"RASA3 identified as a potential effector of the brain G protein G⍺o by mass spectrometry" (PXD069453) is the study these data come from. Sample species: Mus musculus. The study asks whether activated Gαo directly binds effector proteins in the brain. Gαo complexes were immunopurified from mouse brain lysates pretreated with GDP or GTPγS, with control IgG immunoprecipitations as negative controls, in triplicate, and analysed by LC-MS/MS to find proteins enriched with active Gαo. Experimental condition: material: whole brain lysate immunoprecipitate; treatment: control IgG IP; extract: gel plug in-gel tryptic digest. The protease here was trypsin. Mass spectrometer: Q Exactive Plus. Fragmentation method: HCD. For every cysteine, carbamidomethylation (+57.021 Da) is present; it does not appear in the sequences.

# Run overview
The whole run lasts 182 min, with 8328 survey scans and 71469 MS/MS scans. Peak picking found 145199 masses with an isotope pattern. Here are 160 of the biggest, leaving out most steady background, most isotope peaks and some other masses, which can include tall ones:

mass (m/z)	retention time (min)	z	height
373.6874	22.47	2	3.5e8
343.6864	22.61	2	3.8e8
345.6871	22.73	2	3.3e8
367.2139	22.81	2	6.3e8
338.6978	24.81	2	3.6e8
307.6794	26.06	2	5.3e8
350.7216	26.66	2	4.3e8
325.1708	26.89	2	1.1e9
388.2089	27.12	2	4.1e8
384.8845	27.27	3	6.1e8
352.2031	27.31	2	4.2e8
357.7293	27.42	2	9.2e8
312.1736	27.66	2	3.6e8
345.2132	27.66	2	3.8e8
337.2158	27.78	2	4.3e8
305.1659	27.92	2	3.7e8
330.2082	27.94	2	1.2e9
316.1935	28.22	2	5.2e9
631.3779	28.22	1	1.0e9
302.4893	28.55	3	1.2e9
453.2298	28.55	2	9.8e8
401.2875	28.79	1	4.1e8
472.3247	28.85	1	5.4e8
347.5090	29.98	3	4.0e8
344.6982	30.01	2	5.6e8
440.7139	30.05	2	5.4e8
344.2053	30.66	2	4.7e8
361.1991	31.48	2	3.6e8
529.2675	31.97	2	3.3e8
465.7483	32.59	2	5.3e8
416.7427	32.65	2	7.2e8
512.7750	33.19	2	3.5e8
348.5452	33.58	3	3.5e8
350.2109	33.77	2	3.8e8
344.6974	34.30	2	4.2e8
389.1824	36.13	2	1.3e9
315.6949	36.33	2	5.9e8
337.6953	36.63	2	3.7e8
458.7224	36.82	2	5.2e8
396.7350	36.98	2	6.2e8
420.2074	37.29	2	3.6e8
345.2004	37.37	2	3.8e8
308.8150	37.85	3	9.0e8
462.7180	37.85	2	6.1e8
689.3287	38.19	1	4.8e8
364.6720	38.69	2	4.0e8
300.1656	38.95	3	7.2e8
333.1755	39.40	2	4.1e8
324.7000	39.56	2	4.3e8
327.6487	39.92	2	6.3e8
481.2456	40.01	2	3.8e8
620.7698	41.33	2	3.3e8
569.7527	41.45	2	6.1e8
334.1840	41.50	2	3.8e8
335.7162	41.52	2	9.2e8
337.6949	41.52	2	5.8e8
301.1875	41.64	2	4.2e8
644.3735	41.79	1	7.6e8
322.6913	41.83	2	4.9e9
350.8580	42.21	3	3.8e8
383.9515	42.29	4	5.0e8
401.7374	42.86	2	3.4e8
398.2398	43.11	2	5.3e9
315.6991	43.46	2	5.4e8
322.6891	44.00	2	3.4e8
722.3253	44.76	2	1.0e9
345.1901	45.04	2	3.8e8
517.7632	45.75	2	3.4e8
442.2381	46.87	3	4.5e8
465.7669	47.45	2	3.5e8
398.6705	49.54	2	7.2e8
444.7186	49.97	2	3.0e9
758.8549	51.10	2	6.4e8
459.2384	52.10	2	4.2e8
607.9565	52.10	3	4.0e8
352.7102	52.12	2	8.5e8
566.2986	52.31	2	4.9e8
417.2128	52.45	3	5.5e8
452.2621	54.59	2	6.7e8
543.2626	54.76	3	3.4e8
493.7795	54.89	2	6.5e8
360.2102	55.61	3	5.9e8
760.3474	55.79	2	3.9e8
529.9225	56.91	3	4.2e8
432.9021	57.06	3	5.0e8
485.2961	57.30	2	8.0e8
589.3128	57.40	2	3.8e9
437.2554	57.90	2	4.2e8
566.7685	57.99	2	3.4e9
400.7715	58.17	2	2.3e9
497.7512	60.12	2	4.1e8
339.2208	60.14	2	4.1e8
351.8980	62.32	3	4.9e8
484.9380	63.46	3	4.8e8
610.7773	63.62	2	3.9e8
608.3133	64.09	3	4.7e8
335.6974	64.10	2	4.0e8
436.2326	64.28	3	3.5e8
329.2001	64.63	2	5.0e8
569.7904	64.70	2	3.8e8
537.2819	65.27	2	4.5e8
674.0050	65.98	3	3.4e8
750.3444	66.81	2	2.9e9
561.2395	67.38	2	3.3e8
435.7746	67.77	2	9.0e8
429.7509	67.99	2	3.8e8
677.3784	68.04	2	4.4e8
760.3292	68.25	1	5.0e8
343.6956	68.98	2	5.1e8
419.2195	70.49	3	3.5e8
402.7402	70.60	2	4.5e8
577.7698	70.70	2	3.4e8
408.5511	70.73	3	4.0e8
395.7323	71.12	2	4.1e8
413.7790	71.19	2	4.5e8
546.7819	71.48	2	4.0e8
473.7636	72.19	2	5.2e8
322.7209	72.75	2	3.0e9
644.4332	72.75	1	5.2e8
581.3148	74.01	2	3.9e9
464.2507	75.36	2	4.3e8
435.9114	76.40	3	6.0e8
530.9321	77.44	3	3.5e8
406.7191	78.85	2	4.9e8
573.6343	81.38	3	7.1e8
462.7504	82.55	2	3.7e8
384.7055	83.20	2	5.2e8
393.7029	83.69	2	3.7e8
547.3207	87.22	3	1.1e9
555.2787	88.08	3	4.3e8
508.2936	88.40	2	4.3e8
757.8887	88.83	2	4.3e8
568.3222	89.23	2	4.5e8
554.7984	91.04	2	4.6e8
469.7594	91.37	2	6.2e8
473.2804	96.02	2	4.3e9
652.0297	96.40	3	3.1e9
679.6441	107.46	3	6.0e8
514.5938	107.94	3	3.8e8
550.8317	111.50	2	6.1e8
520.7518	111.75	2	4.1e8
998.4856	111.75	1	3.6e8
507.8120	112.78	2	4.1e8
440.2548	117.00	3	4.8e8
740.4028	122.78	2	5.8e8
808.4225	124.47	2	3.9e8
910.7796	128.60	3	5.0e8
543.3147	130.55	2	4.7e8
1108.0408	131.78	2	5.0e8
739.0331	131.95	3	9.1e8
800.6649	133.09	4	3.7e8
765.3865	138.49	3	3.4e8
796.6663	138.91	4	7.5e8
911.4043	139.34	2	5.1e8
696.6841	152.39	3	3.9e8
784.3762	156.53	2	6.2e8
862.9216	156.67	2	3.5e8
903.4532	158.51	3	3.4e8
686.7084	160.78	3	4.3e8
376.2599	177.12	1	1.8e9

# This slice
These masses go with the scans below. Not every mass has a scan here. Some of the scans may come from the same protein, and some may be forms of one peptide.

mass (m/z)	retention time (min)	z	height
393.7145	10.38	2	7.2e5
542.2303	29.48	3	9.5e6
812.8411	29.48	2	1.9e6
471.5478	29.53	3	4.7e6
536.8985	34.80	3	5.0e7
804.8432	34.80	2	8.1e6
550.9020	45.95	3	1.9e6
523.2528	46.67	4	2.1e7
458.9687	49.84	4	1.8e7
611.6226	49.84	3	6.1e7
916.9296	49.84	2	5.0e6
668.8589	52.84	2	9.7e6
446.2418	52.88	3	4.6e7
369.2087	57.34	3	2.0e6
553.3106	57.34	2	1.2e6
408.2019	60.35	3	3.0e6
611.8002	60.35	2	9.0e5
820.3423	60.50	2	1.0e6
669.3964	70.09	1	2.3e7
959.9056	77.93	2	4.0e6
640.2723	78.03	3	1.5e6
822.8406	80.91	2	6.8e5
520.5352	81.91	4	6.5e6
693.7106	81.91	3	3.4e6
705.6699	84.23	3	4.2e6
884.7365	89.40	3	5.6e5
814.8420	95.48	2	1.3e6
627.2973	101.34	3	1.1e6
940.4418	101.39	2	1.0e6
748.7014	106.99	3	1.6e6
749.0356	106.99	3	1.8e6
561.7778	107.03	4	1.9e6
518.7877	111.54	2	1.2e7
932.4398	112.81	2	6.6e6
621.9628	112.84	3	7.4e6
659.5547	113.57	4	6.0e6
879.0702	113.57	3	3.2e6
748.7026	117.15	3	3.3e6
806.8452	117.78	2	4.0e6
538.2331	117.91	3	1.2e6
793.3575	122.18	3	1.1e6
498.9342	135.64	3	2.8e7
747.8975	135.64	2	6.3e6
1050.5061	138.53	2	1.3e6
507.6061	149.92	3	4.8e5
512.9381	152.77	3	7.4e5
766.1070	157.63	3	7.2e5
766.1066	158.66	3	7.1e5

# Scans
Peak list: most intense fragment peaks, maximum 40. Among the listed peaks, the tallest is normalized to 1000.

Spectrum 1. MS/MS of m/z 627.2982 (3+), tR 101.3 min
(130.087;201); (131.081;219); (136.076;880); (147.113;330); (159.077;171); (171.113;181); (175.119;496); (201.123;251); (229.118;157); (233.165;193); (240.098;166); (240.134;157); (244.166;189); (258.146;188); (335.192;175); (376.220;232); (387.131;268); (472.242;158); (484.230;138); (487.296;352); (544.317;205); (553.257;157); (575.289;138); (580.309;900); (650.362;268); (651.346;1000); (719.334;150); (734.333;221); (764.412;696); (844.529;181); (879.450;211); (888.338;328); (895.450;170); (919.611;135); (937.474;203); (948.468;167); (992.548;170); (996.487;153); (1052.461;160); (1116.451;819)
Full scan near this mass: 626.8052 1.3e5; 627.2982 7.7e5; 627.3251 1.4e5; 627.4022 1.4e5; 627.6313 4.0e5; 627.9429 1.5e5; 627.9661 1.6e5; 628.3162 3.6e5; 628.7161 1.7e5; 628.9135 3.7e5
Candidate sequences:
- [Gln->pyro-Glu]-QQM[Oxidation]EEKDLDIAGFTQK	0.99
What each peak is: y6 651.346, y5 580.309, b9 1116.451, y1 147.113, b7 888.338, b3 387.131, DL-CO internal 201.123, y3 376.220, y8 879.450, y1-NH3 130.087, y2-NH3 258.146, y9 992.548, b2 240.098, KDLD internal 472.242, DL internal 229.118

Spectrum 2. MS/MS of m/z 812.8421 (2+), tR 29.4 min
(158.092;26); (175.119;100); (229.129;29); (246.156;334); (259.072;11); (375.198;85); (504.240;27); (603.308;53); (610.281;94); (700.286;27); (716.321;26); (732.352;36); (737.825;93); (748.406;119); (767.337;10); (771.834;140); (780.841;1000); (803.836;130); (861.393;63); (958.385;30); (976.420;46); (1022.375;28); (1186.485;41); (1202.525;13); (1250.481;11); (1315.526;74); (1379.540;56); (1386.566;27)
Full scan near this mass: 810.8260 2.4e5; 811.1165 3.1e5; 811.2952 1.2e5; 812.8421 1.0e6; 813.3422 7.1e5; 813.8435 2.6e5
Candidate sequences:
- EM[Oxidation]ESRDEEVEEAR	0.99
What each peak is: precursor-CH4SO++ 780.841, y2 246.156, precursor-H2O++ 803.836, y1 175.119, y10++ 610.281, y3 375.198, b11-CH4SO 1315.526, y7 861.393, y5 603.308, y8 976.420, b10-CH4SO 1186.485, y6 732.352, y2-NH3 229.129, b8 1022.375, b12-CH4SO 1386.566, y4 504.240, b6-CH4SO 700.286, y1-NH3 158.092, y10-NH3 1202.525, b2-H2O 259.072, b10 1250.481

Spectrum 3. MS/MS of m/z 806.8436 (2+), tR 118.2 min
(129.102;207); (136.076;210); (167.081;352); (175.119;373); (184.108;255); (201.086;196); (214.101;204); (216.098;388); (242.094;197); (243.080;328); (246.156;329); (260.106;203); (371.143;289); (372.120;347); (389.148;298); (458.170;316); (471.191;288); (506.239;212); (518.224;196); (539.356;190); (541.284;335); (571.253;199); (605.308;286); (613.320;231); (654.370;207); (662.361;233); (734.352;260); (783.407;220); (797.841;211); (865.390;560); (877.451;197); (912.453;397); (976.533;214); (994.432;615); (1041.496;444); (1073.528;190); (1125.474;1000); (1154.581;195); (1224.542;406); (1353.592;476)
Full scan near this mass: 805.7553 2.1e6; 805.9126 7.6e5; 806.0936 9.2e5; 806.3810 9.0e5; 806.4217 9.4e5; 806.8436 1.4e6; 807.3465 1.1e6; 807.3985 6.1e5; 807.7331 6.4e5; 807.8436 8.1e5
Candidate sequences:
- QMEVMEMEVMEAR	0.99
What each peak is: y9 1125.474, y8 994.432, y7 865.390, y11 1353.592, y10 1224.542, y1 175.119, b3-NH3 372.120, y2 246.156, b2-NH3 243.080, b3 389.148, b4-NH3 471.191, y5 605.308, y6 734.352, y4 506.239, precursor-H2O++ 797.841, b2 260.106, b2-H2O 242.094, EA internal 201.086

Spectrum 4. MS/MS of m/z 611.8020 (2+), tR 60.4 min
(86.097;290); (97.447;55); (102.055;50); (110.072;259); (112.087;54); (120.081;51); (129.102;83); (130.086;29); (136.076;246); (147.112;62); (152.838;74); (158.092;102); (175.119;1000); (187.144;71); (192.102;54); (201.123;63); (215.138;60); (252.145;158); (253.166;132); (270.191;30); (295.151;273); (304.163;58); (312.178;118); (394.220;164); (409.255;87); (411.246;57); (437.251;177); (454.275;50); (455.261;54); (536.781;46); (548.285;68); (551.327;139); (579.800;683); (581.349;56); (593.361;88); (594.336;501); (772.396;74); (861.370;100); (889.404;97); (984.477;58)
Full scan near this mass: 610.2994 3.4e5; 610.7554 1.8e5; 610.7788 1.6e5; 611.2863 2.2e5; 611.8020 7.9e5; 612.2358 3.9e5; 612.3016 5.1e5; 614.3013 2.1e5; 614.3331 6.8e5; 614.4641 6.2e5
Candidate sequences:
- LRLEMEM[Oxidation]ER	0.80
- LRLEM[Oxidation]EMER	0.15
The site of the modification is ambiguous.
What each peak is, taking the likeliest candidate: y1 175.119, precursor-CH4SO++ 579.800, imm L/I 86.097, b2-NH3 253.166, y1-NH3 158.092, y7-CH4SO 889.404, b6 772.396, b8-CH4SO 984.477, y2 304.163, imm R-NH3 112.087, imm E 102.055, b2 270.191

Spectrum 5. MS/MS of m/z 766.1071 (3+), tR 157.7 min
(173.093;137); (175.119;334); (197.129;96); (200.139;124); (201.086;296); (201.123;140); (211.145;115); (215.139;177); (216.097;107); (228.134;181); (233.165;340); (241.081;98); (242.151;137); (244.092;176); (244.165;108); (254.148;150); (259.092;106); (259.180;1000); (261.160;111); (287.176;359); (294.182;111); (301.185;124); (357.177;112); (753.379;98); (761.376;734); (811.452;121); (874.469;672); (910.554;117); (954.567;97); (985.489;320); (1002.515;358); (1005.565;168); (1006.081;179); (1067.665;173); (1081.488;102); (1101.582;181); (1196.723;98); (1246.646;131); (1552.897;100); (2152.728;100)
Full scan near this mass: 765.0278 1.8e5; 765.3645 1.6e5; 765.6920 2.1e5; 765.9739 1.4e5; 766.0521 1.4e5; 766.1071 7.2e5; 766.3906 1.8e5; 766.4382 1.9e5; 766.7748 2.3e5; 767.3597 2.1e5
Candidate sequences:
- [Delta:H(2)C(2)]-LFTTVRPLIQVQLSEEQIR	0.80
What each peak is: a2 259.180, y6 761.376, y7 874.469, b2 287.176, y8 1002.515, y1 175.119, y8-NH3 985.489, y9 1101.582, QV internal 228.134, b9 1067.665, y17++ 1005.565, TV internal 201.123, IQ internal 242.151, QV-CO internal 200.139, PL internal 211.145, EE internal 259.092, y13 1552.897, EE-H2O internal 241.081, b8 954.567

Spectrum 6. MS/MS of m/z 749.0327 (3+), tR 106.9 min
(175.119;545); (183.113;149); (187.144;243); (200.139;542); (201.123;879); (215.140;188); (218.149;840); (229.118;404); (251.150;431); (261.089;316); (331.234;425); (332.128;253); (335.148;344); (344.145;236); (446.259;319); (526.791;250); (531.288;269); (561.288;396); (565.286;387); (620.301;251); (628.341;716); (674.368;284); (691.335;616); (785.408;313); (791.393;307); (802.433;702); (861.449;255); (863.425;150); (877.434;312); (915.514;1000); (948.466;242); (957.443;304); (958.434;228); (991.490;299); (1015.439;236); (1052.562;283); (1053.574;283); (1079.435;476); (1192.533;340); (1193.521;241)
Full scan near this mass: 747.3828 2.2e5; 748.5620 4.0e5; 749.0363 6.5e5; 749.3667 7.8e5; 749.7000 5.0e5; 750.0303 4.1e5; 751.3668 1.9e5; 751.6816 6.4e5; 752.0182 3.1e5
Candidate sequences:
- KAMEVEM[Oxidation]EDLHLQIDDIAK at M+1	0.65
- KAM[Oxidation]EVEMEDLHLQIDDIAK at M+1	0.30
The site of the modification is ambiguous.
What each peak is, taking the likeliest candidate: y8 915.514, y2-NH3 201.123, y2 218.149, y7 802.433, b2 200.139, b9 1079.435, LH internal 251.150, y3 331.234, EV internal 229.118, y5 561.288, b10 1192.533, y4 446.259, ME internal 261.089, y7-NH3 785.408, b16++ 957.443, y6 674.368, y9 1052.562, y9 iso1 1053.574, AME internal 332.128, y9++ 526.791, y16-H2O++ 948.466, b9-CH4SO 1015.439, IDD internal 344.145, b2-NH3 183.113

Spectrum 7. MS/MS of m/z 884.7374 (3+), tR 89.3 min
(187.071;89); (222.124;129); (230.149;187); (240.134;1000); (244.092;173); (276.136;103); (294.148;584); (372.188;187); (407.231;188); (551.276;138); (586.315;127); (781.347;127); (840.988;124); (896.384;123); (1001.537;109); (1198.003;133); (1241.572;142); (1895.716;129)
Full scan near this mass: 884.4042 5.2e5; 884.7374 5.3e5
Candidate sequences:
- EKNEIQNRLEEDQEDMNELM[Oxidation]K at M+1	0.85
What each peak is: b2-H2O 240.134, y2 294.148, y3 407.231, b3 372.188, a2 230.149, NE internal 244.092, y5-CH4SO 586.315, y7 896.384, y2-H2O 276.136

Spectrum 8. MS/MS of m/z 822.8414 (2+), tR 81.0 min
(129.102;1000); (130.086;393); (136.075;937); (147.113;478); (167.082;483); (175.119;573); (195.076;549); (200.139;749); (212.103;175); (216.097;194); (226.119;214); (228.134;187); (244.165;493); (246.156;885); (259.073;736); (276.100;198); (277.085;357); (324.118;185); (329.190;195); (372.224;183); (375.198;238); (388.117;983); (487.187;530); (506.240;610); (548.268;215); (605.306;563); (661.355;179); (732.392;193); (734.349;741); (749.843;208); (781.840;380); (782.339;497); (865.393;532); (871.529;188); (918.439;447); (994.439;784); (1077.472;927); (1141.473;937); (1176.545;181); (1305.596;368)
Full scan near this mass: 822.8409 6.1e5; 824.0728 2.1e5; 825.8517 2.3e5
Relative to scan 3, the neutral mass is about 32.00 Da heavier. Recurring here: scan 3's y1, y2, y4, y5, y6, y7 and y8.
Candidate sequences:
- QM[Oxidation]EVM[Oxidation]EMEVMEAR	0.99
What each peak is: b3-NH3 388.117, y9 1141.473, y9-CH4SO 1077.472, y2 246.156, y8 994.439, y6 734.349, b2-NH3 259.073, y4 506.240, y1 175.119, y5 605.306, y7 865.393, b4-NH3 487.187, M[Oxidation]E internal 277.085, y3 375.198, b2 276.100, y10-CH4SO 1176.545, b2-CH4SO 212.103

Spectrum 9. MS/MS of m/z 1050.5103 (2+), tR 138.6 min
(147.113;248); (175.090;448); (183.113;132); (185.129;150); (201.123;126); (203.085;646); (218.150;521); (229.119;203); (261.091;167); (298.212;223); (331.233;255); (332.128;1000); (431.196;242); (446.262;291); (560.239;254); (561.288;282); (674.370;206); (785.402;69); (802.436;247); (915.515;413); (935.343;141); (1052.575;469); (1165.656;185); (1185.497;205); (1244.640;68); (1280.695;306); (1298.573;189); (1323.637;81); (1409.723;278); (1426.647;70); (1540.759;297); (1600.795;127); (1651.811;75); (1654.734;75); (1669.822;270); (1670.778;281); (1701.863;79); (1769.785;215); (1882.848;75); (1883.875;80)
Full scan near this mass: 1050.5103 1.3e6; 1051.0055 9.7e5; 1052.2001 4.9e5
Candidate sequences:
- AMEVEMEDLHLQIDDIAK	0.90
What each peak is: b3 332.128, b2 203.085, y2 218.150, y9 1052.575, a2 175.090, y8 915.515, y11 1280.695, y13 1540.759, y4 446.262, y5 561.288, y12 1409.723, y14 1669.822, y3 331.233, b5 560.239, y1 147.113, y7 802.436, b4 431.196, b15 1769.785, y6 674.370, b10 1185.497, EV internal 229.119, b11 1298.573, y10 1165.656, ME internal 261.091, IA internal 185.129, b8 935.343, y2-NH3 201.123, b14 1654.734, y14-H2O 1651.811, b16 1882.848, b12 1426.647, y7-NH3 785.402

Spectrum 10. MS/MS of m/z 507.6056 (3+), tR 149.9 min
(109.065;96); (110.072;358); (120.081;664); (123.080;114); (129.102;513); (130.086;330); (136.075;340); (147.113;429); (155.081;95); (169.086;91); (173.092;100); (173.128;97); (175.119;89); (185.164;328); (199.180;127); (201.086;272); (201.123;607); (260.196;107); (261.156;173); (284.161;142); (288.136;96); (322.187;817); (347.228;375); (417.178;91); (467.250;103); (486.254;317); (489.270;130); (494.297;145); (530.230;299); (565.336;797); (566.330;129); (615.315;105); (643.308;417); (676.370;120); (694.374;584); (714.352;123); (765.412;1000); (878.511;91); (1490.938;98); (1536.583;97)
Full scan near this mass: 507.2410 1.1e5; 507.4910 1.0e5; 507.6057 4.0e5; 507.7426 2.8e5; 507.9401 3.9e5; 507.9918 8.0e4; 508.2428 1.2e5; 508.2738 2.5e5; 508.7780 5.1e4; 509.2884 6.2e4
Candidate sequences:
- [Delta:H(2)C(2)]-EKDMLLAEAFSLK	0.70
What each peak is: y7 765.412, y5 565.336, imm F 120.081, SL internal 201.123, y6 694.374, y1-H2O 129.102, y1 147.113, b5 643.308, y3 347.228, y1-NH3 130.086, b4 530.230, AE internal 201.086, y4 494.297, b2 284.161, y6-H2O 676.370, y2 260.196, a5 615.315, AE-CO internal 173.092, SL-CO internal 173.128, y8 878.511

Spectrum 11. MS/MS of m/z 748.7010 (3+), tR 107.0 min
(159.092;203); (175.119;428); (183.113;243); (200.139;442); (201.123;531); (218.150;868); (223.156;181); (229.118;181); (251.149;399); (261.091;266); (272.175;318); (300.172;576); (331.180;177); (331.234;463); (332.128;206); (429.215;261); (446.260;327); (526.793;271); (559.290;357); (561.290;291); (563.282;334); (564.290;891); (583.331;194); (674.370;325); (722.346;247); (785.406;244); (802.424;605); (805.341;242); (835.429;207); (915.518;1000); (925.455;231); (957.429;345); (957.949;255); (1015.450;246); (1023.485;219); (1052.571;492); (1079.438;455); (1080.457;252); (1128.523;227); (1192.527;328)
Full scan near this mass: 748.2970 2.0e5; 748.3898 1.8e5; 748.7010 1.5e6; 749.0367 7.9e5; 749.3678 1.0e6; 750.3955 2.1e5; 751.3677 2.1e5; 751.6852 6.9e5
Against scan 9, this peptide measures about 144.08 Da heavier. The peaks in common include that scan's y2, y3, y4, y5, y6, y7, y8 and y9. Moved by the same mass: scan 9's b8 to 1079.438 (b9 here).
Candidate sequences:
- KAMEVEM[Oxidation]EDLHLQIDDIAK	0.98
What each peak is: y8 915.518, y2 218.150, y7 802.424, y2-NH3 201.123, y9 1052.571, y3 331.234, b9 1079.438, b2 200.139, LH internal 251.149, b5 559.290, b16++ 957.429, b10 1192.527, y4 446.260, y6 674.370, y5 561.290, y9++ 526.793, ME internal 261.091, y7-NH3 785.406, b2-NH3 183.113, b10-CH4SO 1128.523, AME internal 332.128, y10++ 583.331, LH-CO internal 223.156, EV internal 229.118, b3 331.180

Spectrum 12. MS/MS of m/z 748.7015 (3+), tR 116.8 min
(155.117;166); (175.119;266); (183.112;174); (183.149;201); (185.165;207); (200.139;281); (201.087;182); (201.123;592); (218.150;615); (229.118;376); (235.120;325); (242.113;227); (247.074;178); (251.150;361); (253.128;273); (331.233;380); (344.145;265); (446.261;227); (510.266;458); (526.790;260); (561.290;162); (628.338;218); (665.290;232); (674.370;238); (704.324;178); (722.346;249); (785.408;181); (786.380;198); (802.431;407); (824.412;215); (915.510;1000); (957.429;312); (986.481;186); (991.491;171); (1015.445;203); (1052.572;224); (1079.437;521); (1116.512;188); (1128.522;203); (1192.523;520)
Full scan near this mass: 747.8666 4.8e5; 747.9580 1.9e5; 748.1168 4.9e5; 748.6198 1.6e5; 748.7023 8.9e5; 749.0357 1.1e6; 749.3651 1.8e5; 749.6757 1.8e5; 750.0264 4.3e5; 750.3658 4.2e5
Same precursor as scan 11, but 10 min later. A modification may sit on another residue here, which would move the fragments between the two sites. Recurring here: that scan's y3, y4, y5, y6, y7, y8, y9 and y9++.
Candidate sequences:
- KAM[Oxidation]EVEMEDLHLQIDDIAK	0.85
- KAMEVEM[Oxidation]EDLHLQIDDIAK	0.10
The site of the modification is ambiguous.
What each peak is, taking the likeliest candidate: y8 915.510, y2 218.150, y2-NH3 201.123, b9 1079.437, b10 1192.523, y7 802.431, y3 331.233, EV internal 229.118, LH internal 251.150, b16++ 957.429, b2 200.139, IDD internal 344.145, y9++ 526.790, y6 674.370, b11++ 665.290, y4 446.261, y9 1052.572, b9-CH4SO 1015.445, b10-CH4SO 1128.522, y7-NH3 785.408, b6 704.324, b2-NH3 183.112, y5 561.290

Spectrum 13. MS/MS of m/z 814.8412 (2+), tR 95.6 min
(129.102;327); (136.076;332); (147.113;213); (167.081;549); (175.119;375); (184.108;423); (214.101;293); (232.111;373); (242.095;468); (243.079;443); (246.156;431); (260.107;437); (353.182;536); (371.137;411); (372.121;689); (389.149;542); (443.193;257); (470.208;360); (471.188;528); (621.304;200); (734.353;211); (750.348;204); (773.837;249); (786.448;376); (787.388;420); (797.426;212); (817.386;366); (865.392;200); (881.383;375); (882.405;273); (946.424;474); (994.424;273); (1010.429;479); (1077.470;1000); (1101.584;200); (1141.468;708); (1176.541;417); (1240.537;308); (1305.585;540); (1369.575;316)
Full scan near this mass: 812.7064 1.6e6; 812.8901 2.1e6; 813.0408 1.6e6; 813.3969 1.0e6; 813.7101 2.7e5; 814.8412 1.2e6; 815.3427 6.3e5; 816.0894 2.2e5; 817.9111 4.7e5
Compared with scan 8, the neutral mass is about 16.00 Da lighter. The peaks in common include scan 8's y1, y2 and y9. Shifted by that mass: scan 8's b2 to 260.107.
Candidate sequences:
- QMEVMEMEVM[Oxidation]EAR	0.98
What each peak is: y9-CH4SO 1077.470, y9 1141.468, b3-NH3 372.121, b3 389.149, y11-CH4SO 1305.585, b4-NH3 471.188, y8 1010.429, y8-CH4SO 946.424, b2-H2O 242.095, b2-NH3 243.079, b2 260.107, y2 246.156, y10-CH4SO 1176.541, b3-H2O 371.137, y1 175.119, y7 881.383, a2 232.111, y7-CH4SO 817.386, b4-H2O 470.208, y11 1369.575, y10 1240.537, y6 750.348, y5 621.304

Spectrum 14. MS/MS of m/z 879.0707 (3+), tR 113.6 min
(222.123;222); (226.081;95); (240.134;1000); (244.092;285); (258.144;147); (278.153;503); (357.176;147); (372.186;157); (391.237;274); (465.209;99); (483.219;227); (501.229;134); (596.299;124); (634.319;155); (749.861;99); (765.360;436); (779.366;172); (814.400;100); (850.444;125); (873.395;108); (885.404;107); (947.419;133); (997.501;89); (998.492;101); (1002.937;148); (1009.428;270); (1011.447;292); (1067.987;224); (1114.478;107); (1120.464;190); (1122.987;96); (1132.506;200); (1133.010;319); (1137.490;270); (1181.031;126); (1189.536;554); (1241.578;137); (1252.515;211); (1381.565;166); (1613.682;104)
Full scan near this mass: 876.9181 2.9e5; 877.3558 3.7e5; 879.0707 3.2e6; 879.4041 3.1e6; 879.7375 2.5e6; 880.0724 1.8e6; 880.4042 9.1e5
Candidate sequences:
- EKNEIQNRLEEDQEDMNELMK	0.99
What each peak is: b2-H2O 240.134, y19++ 1189.536, y2 278.153, y6 765.360, y18++ iso1 1133.010, y16++ 1011.447, NE internal 244.092, y3 391.237, y8 1009.428, y9 1137.490, b4-H2O 483.219, y17++ 1067.987, y10 1252.515, y18++ 1132.506, y9-NH3 1120.464, y11 1381.565, b3 372.186, y5 634.319, y16-NH3++ 1002.937, NEI internal 357.176, b2 258.144, b4 501.229, y15++ 947.419, y19-NH3++ 1181.031, b5-H2O 596.299, precursor-NH3+++ 873.395, b18-NH3++ 1114.478, b12++ 749.861, b18++ 1122.987, NE-H2O internal 226.081

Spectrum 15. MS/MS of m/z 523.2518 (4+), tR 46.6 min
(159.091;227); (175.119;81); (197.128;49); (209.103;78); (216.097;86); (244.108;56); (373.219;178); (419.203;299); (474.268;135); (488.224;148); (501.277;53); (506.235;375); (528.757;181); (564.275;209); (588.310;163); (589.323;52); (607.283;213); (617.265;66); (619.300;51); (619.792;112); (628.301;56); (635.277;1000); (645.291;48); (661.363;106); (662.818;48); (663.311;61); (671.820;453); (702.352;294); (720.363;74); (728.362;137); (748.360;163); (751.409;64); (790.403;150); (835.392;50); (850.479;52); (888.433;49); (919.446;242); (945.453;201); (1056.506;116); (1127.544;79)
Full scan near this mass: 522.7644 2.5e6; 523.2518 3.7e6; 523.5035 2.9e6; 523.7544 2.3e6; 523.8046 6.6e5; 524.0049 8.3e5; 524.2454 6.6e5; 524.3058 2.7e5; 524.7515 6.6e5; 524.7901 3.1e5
Candidate sequences:
- RFDSELSQAHEETQREK	0.99
What each peak is: b5 635.277, y11++ 671.820, b4 506.235, b3 419.203, y7 919.446, a5 607.283, y9++ 564.275, y8++ 528.757, b6 748.360, y6 790.403, b4-H2O 488.224, y12++ 728.362, y8 1056.506, y10-NH3++ 619.792, y5 661.363, SQ internal 216.097, y9 1127.544, AH internal 209.103, a6 720.363, b5-H2O 617.265, y11-NH3++ 663.311, y10++ 628.301, y10-H2O++ 619.300, b7 835.392, y11-H2O++ 662.818

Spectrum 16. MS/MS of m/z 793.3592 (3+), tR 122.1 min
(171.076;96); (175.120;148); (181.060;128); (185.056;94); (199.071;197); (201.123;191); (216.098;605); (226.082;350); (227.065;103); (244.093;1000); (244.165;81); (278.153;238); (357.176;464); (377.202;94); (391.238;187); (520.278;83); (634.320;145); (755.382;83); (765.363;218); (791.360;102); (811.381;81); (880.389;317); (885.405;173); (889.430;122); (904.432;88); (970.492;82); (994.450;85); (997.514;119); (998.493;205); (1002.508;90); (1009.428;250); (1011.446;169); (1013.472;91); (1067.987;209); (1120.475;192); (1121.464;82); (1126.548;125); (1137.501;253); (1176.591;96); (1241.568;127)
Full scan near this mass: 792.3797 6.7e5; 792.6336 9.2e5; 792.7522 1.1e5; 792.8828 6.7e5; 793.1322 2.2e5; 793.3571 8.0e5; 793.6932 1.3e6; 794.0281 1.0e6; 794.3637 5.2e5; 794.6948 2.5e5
Compared with scan 14, this peptide measures about 257.13 Da lighter. The peaks in common include that scan's y2, y3, y5, y6, y8, y9, y16++ and y17++. Shifted by that mass: that scan's b4 to 244.093 (b2 here).
Candidate sequences:
- NEIQNRLEEDQEDMNELMK	0.99
What each peak is: b2 244.093, a2 216.098, b3 357.176, b2-H2O 226.082, y7 880.389, y9 1137.501, y8 1009.428, y2 278.153, y6 765.363, y17++ 1067.987, y9-NH3 1120.475, y3 391.238, y16++ 1011.446, y5 634.320, b10 1241.568, b9 1126.548, b8 997.514, b2-NH3 227.065, y4 520.278, b6 755.382

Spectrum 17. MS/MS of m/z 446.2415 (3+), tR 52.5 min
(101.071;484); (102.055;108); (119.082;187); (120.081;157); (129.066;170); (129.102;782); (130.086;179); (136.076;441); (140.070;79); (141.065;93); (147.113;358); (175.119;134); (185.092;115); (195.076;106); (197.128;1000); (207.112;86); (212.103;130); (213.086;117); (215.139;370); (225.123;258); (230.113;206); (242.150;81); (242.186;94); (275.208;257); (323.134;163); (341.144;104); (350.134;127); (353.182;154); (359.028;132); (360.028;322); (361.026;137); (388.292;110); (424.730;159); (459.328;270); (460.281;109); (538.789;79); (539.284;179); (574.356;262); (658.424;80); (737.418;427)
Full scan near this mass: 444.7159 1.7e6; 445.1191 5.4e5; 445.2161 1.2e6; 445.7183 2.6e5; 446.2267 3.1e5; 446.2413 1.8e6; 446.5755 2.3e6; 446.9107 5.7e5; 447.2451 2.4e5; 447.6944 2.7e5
Candidate sequences:
- ELQTQYDALKK	0.99
What each peak is: y1-H2O 129.102, imm Q 101.071, imm Y 136.076, y6 737.418, a2 215.139, y1 147.113, y4 459.328, y5 574.356, b2-H2O 225.123, y2 275.208, QT internal 230.113, y9-NH3++ 539.284, y1-NH3 130.086, y7-NH3++ 424.730, b3-H2O 353.182, QT-H2O internal 212.103, YDA internal 350.134, y3 388.292, a1 102.055, LK internal 242.186, LQ internal 242.150, y9-H2O++ 538.789

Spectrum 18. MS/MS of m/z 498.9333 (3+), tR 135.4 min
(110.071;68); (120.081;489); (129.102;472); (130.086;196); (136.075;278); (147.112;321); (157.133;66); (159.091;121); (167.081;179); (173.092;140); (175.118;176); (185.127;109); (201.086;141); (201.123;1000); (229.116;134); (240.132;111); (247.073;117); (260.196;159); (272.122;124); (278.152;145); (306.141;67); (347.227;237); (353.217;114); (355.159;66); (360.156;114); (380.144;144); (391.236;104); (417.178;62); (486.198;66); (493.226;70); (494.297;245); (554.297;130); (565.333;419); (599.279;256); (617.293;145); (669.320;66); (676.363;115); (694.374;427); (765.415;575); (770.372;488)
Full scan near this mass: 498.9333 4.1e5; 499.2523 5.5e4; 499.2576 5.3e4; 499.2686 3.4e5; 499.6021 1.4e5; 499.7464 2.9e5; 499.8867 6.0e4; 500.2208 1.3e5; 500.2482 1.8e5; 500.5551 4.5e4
Candidate sequences:
- EKDMLLAEAFSLK	0.99
What each peak is: SL internal 201.123, y7 765.415, imm F 120.081, y1-H2O 129.102, y6 694.374, y5 565.333, y1 147.112, b5-H2O 599.279, y4 494.297, y3 347.227, y1-NH3 130.086, y2 260.196, b5 617.293, AE internal 201.086, AE-CO internal 173.092, AEA internal 272.122, DM internal 247.073, y6-H2O 676.363, DML internal 360.156, b2-H2O 240.132, LA internal 185.127, LA-CO internal 157.133, b4-H2O 486.198, b3-H2O 355.159

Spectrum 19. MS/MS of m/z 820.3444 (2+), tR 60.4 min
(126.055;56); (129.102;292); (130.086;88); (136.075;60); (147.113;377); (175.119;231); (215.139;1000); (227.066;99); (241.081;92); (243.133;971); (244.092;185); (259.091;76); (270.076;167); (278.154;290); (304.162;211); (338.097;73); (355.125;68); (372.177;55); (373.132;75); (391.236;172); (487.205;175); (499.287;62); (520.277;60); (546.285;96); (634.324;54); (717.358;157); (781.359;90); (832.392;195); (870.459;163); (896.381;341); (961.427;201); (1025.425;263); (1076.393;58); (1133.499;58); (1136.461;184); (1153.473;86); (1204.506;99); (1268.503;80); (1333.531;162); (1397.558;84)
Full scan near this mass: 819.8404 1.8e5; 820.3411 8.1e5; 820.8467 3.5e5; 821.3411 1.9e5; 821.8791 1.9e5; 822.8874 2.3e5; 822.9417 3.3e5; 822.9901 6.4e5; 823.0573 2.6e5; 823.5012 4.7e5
Relative to scan 16, this peptide measures about 738.38 Da lighter. Shared peaks include scan 16's y2, y3, y4 and y5.
Candidate sequences:
- LEEDQEDM[Oxidation]NELMK	0.99
What each peak is: a2 215.139, b2 243.133, y1 147.113, y7 896.381, y1-H2O 129.102, y2 278.154, y8 1025.425, y8-CH4SO 961.427, DQ internal 244.092, y9-NH3 1136.461, b4 487.205, y3 391.236, y6-CH4SO 717.358, y10-CH4SO 1204.506, EE-H2O internal 241.081, y6 781.359, y1-NH3 130.086, y9 1153.473, y11 1397.558, y10 1268.503, EE internal 259.091, EDQ internal 373.132, EDQ-H2O internal 355.125, y4 520.277, b3 372.177, y5 634.324

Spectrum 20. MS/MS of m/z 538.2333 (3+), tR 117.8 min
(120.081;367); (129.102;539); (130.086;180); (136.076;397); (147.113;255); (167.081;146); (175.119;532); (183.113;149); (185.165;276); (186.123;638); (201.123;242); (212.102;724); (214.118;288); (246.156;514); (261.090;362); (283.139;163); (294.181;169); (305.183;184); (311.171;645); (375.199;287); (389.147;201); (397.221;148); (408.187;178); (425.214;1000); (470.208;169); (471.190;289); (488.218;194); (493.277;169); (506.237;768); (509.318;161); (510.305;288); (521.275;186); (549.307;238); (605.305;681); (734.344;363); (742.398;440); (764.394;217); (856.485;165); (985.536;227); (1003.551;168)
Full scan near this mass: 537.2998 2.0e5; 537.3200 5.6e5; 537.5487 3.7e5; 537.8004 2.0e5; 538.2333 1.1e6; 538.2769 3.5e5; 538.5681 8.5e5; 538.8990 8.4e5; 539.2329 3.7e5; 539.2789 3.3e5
The same neutral mass as scan 3, at another charge and at about the same time. Recurring here: that scan's b3, y1, y2, y4, y5 and y6.
Candidate sequences:
- QMEVMEMEVMEAR	0.99
What each peak is: y4 506.237, y5 605.305, y1 175.119, y2 246.156, y6 734.344, b4-NH3 471.190, y3 375.199, b3 389.147, b4 488.218, b4-H2O 470.208

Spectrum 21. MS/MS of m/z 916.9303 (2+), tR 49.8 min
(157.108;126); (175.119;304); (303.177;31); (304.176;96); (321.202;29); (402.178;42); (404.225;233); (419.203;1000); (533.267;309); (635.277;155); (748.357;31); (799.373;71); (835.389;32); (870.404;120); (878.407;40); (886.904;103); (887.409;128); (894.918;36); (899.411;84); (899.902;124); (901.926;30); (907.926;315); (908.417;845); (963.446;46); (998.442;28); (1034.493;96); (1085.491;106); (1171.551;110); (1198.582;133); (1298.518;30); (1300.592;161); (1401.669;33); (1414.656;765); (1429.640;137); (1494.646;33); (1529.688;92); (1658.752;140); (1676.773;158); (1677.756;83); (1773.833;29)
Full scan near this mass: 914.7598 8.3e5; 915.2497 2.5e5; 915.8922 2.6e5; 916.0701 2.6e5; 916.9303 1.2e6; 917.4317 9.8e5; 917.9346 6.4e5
Relative to scan 15, the neutral mass is about 257.13 Da lighter. The peaks in common include that scan's b3, b5, b6 and b7. Moved by the same mass: that scan's y5 to 404.225 (y3 here), y6 to 533.267 (y4 here), y8 to 799.373 (y6 here), y9 to 870.404 (y7 here).
Candidate sequences:
- RFDSELSQAHEETQR	0.99
What each peak is: b3 419.203, precursor-NH3++ 908.417, y12 1414.656, precursor-H2O++ 907.926, y4 533.267, y1 175.119, y3 404.225, b11 1300.592, y14 1676.773, b5 635.277, b14 1658.752, b12 1429.640, y10 1198.582, y1-H2O 157.108, y7 870.404, b10 1171.551, y9 1085.491, b9 1034.493, b2 304.176, y13 1529.688, y6 799.373, b8 963.446, b3-NH3 402.178, b7 835.389, y2 303.177, b6 748.357

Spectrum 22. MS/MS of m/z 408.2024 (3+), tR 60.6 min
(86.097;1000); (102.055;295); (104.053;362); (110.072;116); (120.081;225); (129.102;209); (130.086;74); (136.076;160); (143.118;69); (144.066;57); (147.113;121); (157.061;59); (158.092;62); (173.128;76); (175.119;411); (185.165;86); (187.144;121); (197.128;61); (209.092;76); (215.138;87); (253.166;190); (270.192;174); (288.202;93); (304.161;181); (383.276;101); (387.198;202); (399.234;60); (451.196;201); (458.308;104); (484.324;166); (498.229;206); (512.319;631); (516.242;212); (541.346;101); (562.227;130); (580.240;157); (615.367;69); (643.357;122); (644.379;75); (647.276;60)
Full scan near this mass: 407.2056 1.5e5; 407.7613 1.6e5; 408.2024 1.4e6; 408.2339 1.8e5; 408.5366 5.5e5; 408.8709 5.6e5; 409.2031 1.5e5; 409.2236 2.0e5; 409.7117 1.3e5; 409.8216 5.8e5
Candidate sequences:
- LRLEMEM[Oxidation]ER	0.99
What each peak is: imm L/I 86.097, b4 512.319, y1 175.119, imm M 104.053, imm E 102.055, y4-CH4SO 516.242, y3-CH4SO 387.198, y3 451.196, b2-NH3 253.166, y2 304.161, b2 270.192, a4 484.324, y4 580.240, y4-H2O 562.227, b5 643.357, b3 383.276, a5 615.367, y1-NH3 158.092, RLE internal 399.234, y5-CH4SO 647.276

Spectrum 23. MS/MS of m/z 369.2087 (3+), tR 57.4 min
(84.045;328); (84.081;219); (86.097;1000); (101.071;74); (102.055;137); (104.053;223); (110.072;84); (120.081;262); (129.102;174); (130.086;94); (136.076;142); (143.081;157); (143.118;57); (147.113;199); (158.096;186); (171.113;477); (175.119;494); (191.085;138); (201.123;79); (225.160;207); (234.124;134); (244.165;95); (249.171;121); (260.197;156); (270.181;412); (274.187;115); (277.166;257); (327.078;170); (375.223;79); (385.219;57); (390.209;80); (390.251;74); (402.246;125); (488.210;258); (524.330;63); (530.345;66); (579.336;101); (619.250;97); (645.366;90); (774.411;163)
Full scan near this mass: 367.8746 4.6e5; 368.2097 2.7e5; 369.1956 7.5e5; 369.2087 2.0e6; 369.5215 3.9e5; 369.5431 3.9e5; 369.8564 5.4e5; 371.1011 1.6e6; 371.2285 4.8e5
Candidate sequences:
- [Delta:H(2)C(2)]-LHLEGQQVR	0.85
What each peak is: imm L/I 86.097, y1 175.119, imm E-H2O 84.045, b2 277.166, imm E 102.055, y3 402.246, a2 249.171, y2 274.187, imm H 110.072, b3 390.251, imm Q 101.071, y3-NH3 385.219

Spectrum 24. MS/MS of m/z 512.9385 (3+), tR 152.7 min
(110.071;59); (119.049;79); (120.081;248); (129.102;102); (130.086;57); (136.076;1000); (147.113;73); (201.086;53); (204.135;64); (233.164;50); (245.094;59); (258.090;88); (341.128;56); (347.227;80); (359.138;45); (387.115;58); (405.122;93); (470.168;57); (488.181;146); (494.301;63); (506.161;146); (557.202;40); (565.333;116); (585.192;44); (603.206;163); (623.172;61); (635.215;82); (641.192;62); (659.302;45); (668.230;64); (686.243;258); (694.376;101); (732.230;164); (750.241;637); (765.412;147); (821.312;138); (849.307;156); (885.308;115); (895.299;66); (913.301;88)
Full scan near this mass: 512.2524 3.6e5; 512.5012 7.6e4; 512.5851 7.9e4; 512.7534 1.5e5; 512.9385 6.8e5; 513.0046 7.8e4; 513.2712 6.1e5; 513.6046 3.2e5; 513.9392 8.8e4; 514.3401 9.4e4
Relative to scan 18, the neutral mass is about 42.02 Da heavier. Recurring here: scan 18's y1, y3, y4, y5, y6 and y7. Moved by the same mass: scan 18's b5 to 659.302.
Candidate sequences:
- [Acetyl]-EKDMLLAEAFSLK	0.80
- EK[Acetyl]DMLLAEAFSLK	0.10
The site of the modification is ambiguous.
What each peak is, taking the likeliest candidate: imm F 120.081, y7 765.412, y5 565.333, y1-H2O 129.102, y6 694.376, y3 347.227, y1 147.113, y4 494.301, y1-NH3 130.086, b5 659.302

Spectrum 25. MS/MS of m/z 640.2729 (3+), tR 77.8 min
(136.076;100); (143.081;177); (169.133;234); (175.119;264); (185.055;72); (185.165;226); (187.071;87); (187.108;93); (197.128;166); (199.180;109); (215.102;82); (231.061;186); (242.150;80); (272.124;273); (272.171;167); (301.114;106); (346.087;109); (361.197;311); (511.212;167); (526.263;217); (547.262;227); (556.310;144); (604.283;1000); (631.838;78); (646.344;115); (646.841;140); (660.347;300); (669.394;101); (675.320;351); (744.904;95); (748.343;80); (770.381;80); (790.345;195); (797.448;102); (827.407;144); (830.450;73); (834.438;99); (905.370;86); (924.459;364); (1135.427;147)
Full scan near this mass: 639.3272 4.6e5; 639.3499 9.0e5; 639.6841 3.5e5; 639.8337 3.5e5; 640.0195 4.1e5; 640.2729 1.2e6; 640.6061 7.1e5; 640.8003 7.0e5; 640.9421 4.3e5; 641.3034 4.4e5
Candidate sequences:
- AAEINGEVDDDDAGGEWR	0.99
What each peak is: y5 604.283, y6 675.320, y2 361.197, b3 272.124, y1 175.119, y4 547.262, y7 790.345, DD internal 231.061, b2 143.081, y10 1135.427, DDD internal 346.087, NGE internal 301.114, VD-CO internal 187.108, GE internal 187.071, y8 905.370, VD internal 215.102

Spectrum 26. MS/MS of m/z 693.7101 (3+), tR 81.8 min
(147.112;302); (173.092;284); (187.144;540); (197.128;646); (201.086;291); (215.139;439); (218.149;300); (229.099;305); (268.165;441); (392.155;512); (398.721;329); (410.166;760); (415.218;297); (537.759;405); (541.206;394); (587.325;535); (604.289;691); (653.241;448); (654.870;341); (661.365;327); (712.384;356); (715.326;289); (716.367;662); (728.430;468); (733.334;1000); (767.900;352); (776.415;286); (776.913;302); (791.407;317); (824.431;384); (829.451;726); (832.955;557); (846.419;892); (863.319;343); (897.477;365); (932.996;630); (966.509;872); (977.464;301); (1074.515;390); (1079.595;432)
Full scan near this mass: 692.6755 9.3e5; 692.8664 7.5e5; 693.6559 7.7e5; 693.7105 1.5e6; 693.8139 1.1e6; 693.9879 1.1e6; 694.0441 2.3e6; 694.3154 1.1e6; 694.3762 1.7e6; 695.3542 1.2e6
Candidate sequences:
- LTAELQDTKLHLEGQQVR	0.99
What each peak is: y8 966.509, y7 829.451, y6 716.367, b2-H2O 197.128, y16++ 932.996, y14++ 832.955, a2 187.144, y5 587.325, b3-H2O 268.165, b2 215.139, y9 1079.595, y15++ 897.477, y12++ 712.384, y13-NH3++ 767.900, y11++ 654.870, y13++ iso1 776.913, b4 415.218, AE internal 201.086, y13++ 776.415, TA internal 173.092

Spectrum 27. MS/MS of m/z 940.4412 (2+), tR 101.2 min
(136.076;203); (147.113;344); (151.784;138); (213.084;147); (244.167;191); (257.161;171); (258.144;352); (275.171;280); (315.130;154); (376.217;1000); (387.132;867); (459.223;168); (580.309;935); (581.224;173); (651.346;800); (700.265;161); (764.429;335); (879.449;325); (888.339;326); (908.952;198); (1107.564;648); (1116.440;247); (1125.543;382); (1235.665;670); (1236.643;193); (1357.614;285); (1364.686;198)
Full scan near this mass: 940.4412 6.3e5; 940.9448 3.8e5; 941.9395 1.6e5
Same neutral mass as scan 1, at another charge and at about the same time. Recurring here: scan 1's b3, b7, b9, y1, y3, y5, y6 and y8.
Candidate sequences:
- [Gln->pyro-Glu]-QQM[Oxidation]EEKDLDIAGFTQK	0.99
What each peak is: y3 376.217, y5 580.309, b3 387.132, y6 651.346, y11 1235.665, y10 1107.564, y2-NH3 258.144, y1 147.113, y7 764.429, b7 888.339, y8 879.449, y2 275.171, b9 1116.440, y2-H2O 257.161

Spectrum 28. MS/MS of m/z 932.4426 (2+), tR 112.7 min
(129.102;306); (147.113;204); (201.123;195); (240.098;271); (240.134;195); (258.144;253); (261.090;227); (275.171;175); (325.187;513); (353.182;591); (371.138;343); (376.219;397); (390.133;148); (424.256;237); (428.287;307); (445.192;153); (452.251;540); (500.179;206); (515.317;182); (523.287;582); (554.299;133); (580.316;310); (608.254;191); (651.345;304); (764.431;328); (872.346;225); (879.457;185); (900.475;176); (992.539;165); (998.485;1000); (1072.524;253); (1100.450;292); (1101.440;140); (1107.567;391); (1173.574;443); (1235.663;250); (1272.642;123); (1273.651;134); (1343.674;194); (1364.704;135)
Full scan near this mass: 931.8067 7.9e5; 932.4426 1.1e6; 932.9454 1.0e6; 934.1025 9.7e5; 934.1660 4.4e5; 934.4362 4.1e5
Compared with scan 27, this peptide measures about 16.00 Da lighter. The peaks in common include that scan's y1, y2, y3, y6, y7, y8, y10 and y11. Shifted by that mass: scan 27's b3 to 371.138, b7 to 872.346, b9 to 1100.450.
Candidate sequences:
- [Gln->pyro-Glu]-QQMEEKDLDIAGFTQK	0.99
What each peak is: y4 523.287, y3 376.219, y10 1107.567, b3 371.138, y7 764.431, y1-H2O 129.102, y6 651.345, b9 1100.450, b2 240.098, y2-NH3 258.144, y11 1235.663, ME internal 261.090, b7 872.346, b4 500.179, y1 147.113, y8 879.457, y2 275.171, y9 992.539, MEE internal 390.133, y12 1364.704

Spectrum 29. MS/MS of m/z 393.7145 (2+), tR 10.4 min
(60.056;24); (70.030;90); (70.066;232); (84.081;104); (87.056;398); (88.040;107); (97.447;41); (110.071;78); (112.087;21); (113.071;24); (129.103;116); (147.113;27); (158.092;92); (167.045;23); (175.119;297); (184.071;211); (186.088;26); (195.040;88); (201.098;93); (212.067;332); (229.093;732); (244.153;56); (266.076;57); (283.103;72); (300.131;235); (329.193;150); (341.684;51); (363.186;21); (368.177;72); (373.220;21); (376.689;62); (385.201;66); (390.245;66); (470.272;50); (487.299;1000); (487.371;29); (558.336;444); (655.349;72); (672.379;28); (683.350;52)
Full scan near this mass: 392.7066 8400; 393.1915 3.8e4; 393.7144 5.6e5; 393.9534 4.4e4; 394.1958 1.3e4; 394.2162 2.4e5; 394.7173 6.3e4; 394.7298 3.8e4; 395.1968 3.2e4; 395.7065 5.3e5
Candidate sequences:
- NNAPSKR	0.99
What each peak is: y4 487.299, b2 229.093, y5 558.336, a1 87.056, b2-NH3 212.067, y1 175.119, b3 300.131, imm P 70.066, imm K-NH3 84.081, a2 201.098, y1-NH3 158.092, b3-NH3 283.103, y6-NH3 655.349, y3 390.245, precursor-NH3++ 385.201, y4++ 244.153, y4-NH3 470.272, y6 672.379, NA internal 186.088, y3-NH3 373.220, imm R-NH3 112.087

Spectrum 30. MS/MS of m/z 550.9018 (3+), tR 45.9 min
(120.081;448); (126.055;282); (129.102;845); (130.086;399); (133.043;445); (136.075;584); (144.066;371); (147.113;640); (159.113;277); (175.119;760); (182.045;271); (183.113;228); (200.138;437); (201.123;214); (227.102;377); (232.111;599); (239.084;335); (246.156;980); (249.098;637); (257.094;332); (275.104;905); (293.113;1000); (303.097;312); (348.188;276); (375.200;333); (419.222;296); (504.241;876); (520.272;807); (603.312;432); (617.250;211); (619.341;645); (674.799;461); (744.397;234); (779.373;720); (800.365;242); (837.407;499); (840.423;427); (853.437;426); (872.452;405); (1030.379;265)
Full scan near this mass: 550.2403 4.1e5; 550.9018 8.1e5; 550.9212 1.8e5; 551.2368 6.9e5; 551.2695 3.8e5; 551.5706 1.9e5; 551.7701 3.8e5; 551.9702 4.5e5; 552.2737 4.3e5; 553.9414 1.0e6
Compared with scan 2, this peptide measures about 26.01 Da heavier. Recurring here: that scan's y1, y2, y3, y4 and y5.
Candidate sequences:
- [Acetyl]-EMESRDEEVEEAR	0.85
What each peak is: y2 246.156, a2 275.104, y4 504.241, y1 175.119, y11++ 674.799, y5 603.312, a1 144.066, y3 375.200, b2 303.097, b8-H2O 1030.379

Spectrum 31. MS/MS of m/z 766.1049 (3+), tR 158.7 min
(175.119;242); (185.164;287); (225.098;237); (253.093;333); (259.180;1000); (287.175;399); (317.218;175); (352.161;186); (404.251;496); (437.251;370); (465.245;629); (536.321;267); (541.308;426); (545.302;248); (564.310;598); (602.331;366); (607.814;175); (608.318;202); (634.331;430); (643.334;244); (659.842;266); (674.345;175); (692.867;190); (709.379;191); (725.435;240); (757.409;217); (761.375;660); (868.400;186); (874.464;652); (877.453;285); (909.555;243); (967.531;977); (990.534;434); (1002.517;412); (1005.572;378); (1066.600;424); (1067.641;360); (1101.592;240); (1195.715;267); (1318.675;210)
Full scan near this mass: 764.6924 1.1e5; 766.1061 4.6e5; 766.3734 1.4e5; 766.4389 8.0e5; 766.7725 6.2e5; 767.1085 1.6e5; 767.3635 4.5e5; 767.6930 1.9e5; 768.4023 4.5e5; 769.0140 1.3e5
Candidate sequences:
- [Delta:H(2)C(2)]-LFTTVRPLIQVQLSEEQIR	0.80
What each peak is: a2 259.180, y6 761.375, y7 874.464, y8 1002.517, b2 287.175, y17++ 1005.572, b10 1195.715, y4 545.302, y1 175.119, y9 1101.592, y5 674.345

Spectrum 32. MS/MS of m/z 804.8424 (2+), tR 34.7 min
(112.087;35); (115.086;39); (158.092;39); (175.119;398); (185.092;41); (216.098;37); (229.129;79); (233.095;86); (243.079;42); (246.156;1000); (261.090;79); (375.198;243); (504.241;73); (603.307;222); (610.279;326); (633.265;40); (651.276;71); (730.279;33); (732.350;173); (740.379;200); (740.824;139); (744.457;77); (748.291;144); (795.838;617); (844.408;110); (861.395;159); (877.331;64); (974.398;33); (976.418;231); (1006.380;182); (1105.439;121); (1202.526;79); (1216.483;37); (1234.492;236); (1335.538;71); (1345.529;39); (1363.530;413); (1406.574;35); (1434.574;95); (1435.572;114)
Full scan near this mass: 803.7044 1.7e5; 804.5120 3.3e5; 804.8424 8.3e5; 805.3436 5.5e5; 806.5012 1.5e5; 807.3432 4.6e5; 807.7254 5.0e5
Against scan 2, this peptide measures about 16.00 Da lighter. The peaks in common include scan 2's y2, y3, y4, y5, y6, y7, y8 and y10++. Shifted by that mass: scan 2's b8 to 1006.380, b10 to 1234.492.
Candidate sequences:
- EMESRDEEVEEAR	0.99
What each peak is: y2 246.156, precursor-H2O++ 795.838, b11 1363.530, y1 175.119, y10++ 610.279, y3 375.198, b10 1234.492, y8 976.418, y5 603.307, b8 1006.380, y6 732.350, y7 861.395, b6 748.291, b9 1105.439, b12 iso1 1435.572, b12 1434.574, a2 233.095, y2-NH3 229.129, b2 261.090, y10-NH3 1202.526, y4 504.241, a11 1335.538, b7 877.331, b2-H2O 243.079, b5 633.265, y1-NH3 158.092, b11-H2O 1345.529, b10-H2O 1216.483, imm R-NH3 112.087, a12 1406.574, b6-H2O 730.279

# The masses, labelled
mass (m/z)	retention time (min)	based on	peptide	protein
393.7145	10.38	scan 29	NNAPSKR	Myo18a
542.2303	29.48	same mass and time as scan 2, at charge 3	EM[Oxidation]ESRDEEVEEAR	Myo18a
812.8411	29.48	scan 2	EM[Oxidation]ESRDEEVEEAR	Myo18a
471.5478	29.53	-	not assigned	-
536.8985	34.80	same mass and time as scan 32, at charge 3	EMESRDEEVEEAR	Myo18a
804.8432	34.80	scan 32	EMESRDEEVEEAR	Myo18a
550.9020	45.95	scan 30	[Acetyl]-EMESRDEEVEEAR	Myo18a
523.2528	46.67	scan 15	RFDSELSQAHEETQREK	Myo18a
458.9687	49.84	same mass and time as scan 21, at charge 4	RFDSELSQAHEETQR	Myo18a
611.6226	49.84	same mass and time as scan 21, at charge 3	RFDSELSQAHEETQR	Myo18a
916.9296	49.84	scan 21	RFDSELSQAHEETQR	Myo18a
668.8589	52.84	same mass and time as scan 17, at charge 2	ELQTQYDALKK	Myo18a
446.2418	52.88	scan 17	ELQTQYDALKK	Myo18a
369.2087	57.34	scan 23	[Delta:H(2)C(2)]-LHLEGQQVR	Myo18a
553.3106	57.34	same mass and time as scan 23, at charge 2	[Delta:H(2)C(2)]-LHLEGQQVR	Myo18a
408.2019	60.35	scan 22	LRLEMEM[Oxidation]ER	Myo18a
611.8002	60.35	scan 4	LRLEMEM[Oxidation]ER (site uncertain)	Myo18a
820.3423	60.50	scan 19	LEEDQEDM[Oxidation]NELMK	Myo18a
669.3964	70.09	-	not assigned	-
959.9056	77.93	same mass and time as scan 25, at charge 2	AAEINGEVDDDDAGGEWR	Myo18a
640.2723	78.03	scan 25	AAEINGEVDDDDAGGEWR	Myo18a
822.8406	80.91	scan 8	QM[Oxidation]EVM[Oxidation]EMEVMEAR	Myo18a
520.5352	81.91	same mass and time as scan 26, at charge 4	LTAELQDTKLHLEGQQVR	Myo18a
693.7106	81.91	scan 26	LTAELQDTKLHLEGQQVR	Myo18a
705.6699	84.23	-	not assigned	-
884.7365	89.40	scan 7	EKNEIQNRLEEDQEDMNELM[Oxidation]K at M+1	Myo18a
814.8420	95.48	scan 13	QMEVMEMEVM[Oxidation]EAR	Myo18a
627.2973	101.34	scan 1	[Gln->pyro-Glu]-QQM[Oxidation]EEKDLDIAGFTQK	Myo18a
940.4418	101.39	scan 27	[Gln->pyro-Glu]-QQM[Oxidation]EEKDLDIAGFTQK	Myo18a
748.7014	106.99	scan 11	KAMEVEM[Oxidation]EDLHLQIDDIAK	Myo18a
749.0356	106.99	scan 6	KAMEVEM[Oxidation]EDLHLQIDDIAK at M+1 (site uncertain)	Myo18a
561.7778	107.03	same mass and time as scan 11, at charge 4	KAMEVEM[Oxidation]EDLHLQIDDIAK	Myo18a
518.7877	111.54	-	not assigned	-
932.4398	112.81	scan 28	[Gln->pyro-Glu]-QQMEEKDLDIAGFTQK	Myo18a
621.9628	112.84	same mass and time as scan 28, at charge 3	[Gln->pyro-Glu]-QQMEEKDLDIAGFTQK	Myo18a
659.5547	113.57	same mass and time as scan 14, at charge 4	EKNEIQNRLEEDQEDMNELMK	Myo18a
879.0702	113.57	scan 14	EKNEIQNRLEEDQEDMNELMK	Myo18a
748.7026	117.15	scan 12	KAM[Oxidation]EVEMEDLHLQIDDIAK (site uncertain)	Myo18a
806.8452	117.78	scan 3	QMEVMEMEVMEAR	Myo18a
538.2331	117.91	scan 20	QMEVMEMEVMEAR	Myo18a
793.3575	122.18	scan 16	NEIQNRLEEDQEDMNELMK	Myo18a
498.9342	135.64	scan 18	EKDMLLAEAFSLK	Myo18a
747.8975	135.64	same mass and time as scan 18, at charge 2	EKDMLLAEAFSLK	Myo18a
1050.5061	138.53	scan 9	AMEVEMEDLHLQIDDIAK	Myo18a
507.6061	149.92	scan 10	[Delta:H(2)C(2)]-EKDMLLAEAFSLK (uncertain)	Myo18a, if the peptide is right
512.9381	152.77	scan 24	[Acetyl]-EKDMLLAEAFSLK (site uncertain)	Myo18a
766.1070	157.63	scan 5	[Delta:H(2)C(2)]-LFTTVRPLIQVQLSEEQIR (uncertain)	Myo18a, if the peptide is right
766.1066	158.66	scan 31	[Delta:H(2)C(2)]-LFTTVRPLIQVQLSEEQIR (uncertain)	Myo18a, if the peptide is right

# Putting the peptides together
- Scans 1, 2, 3, 4, 6, 7, 8, 9, 11, 12, 13, 14, 15, 16, 17, 18, 19, 20, 21, 22, 23, 24, 25, 26, 27, 28, 29, 30 and 32: 17 peptides of Unconventional myosin-XVIIIa (Myo18a, Q9JMH9). These scans cover residues 1324-1347, 1351-1368, 1431-1448, 1458-1474, 1483-1511, 1569-1577, 1585-1597, 1673-1679, 1703-1721 and 1736-1756 of its 2050 residues. Scans 5, 10 and 31 may belong here too.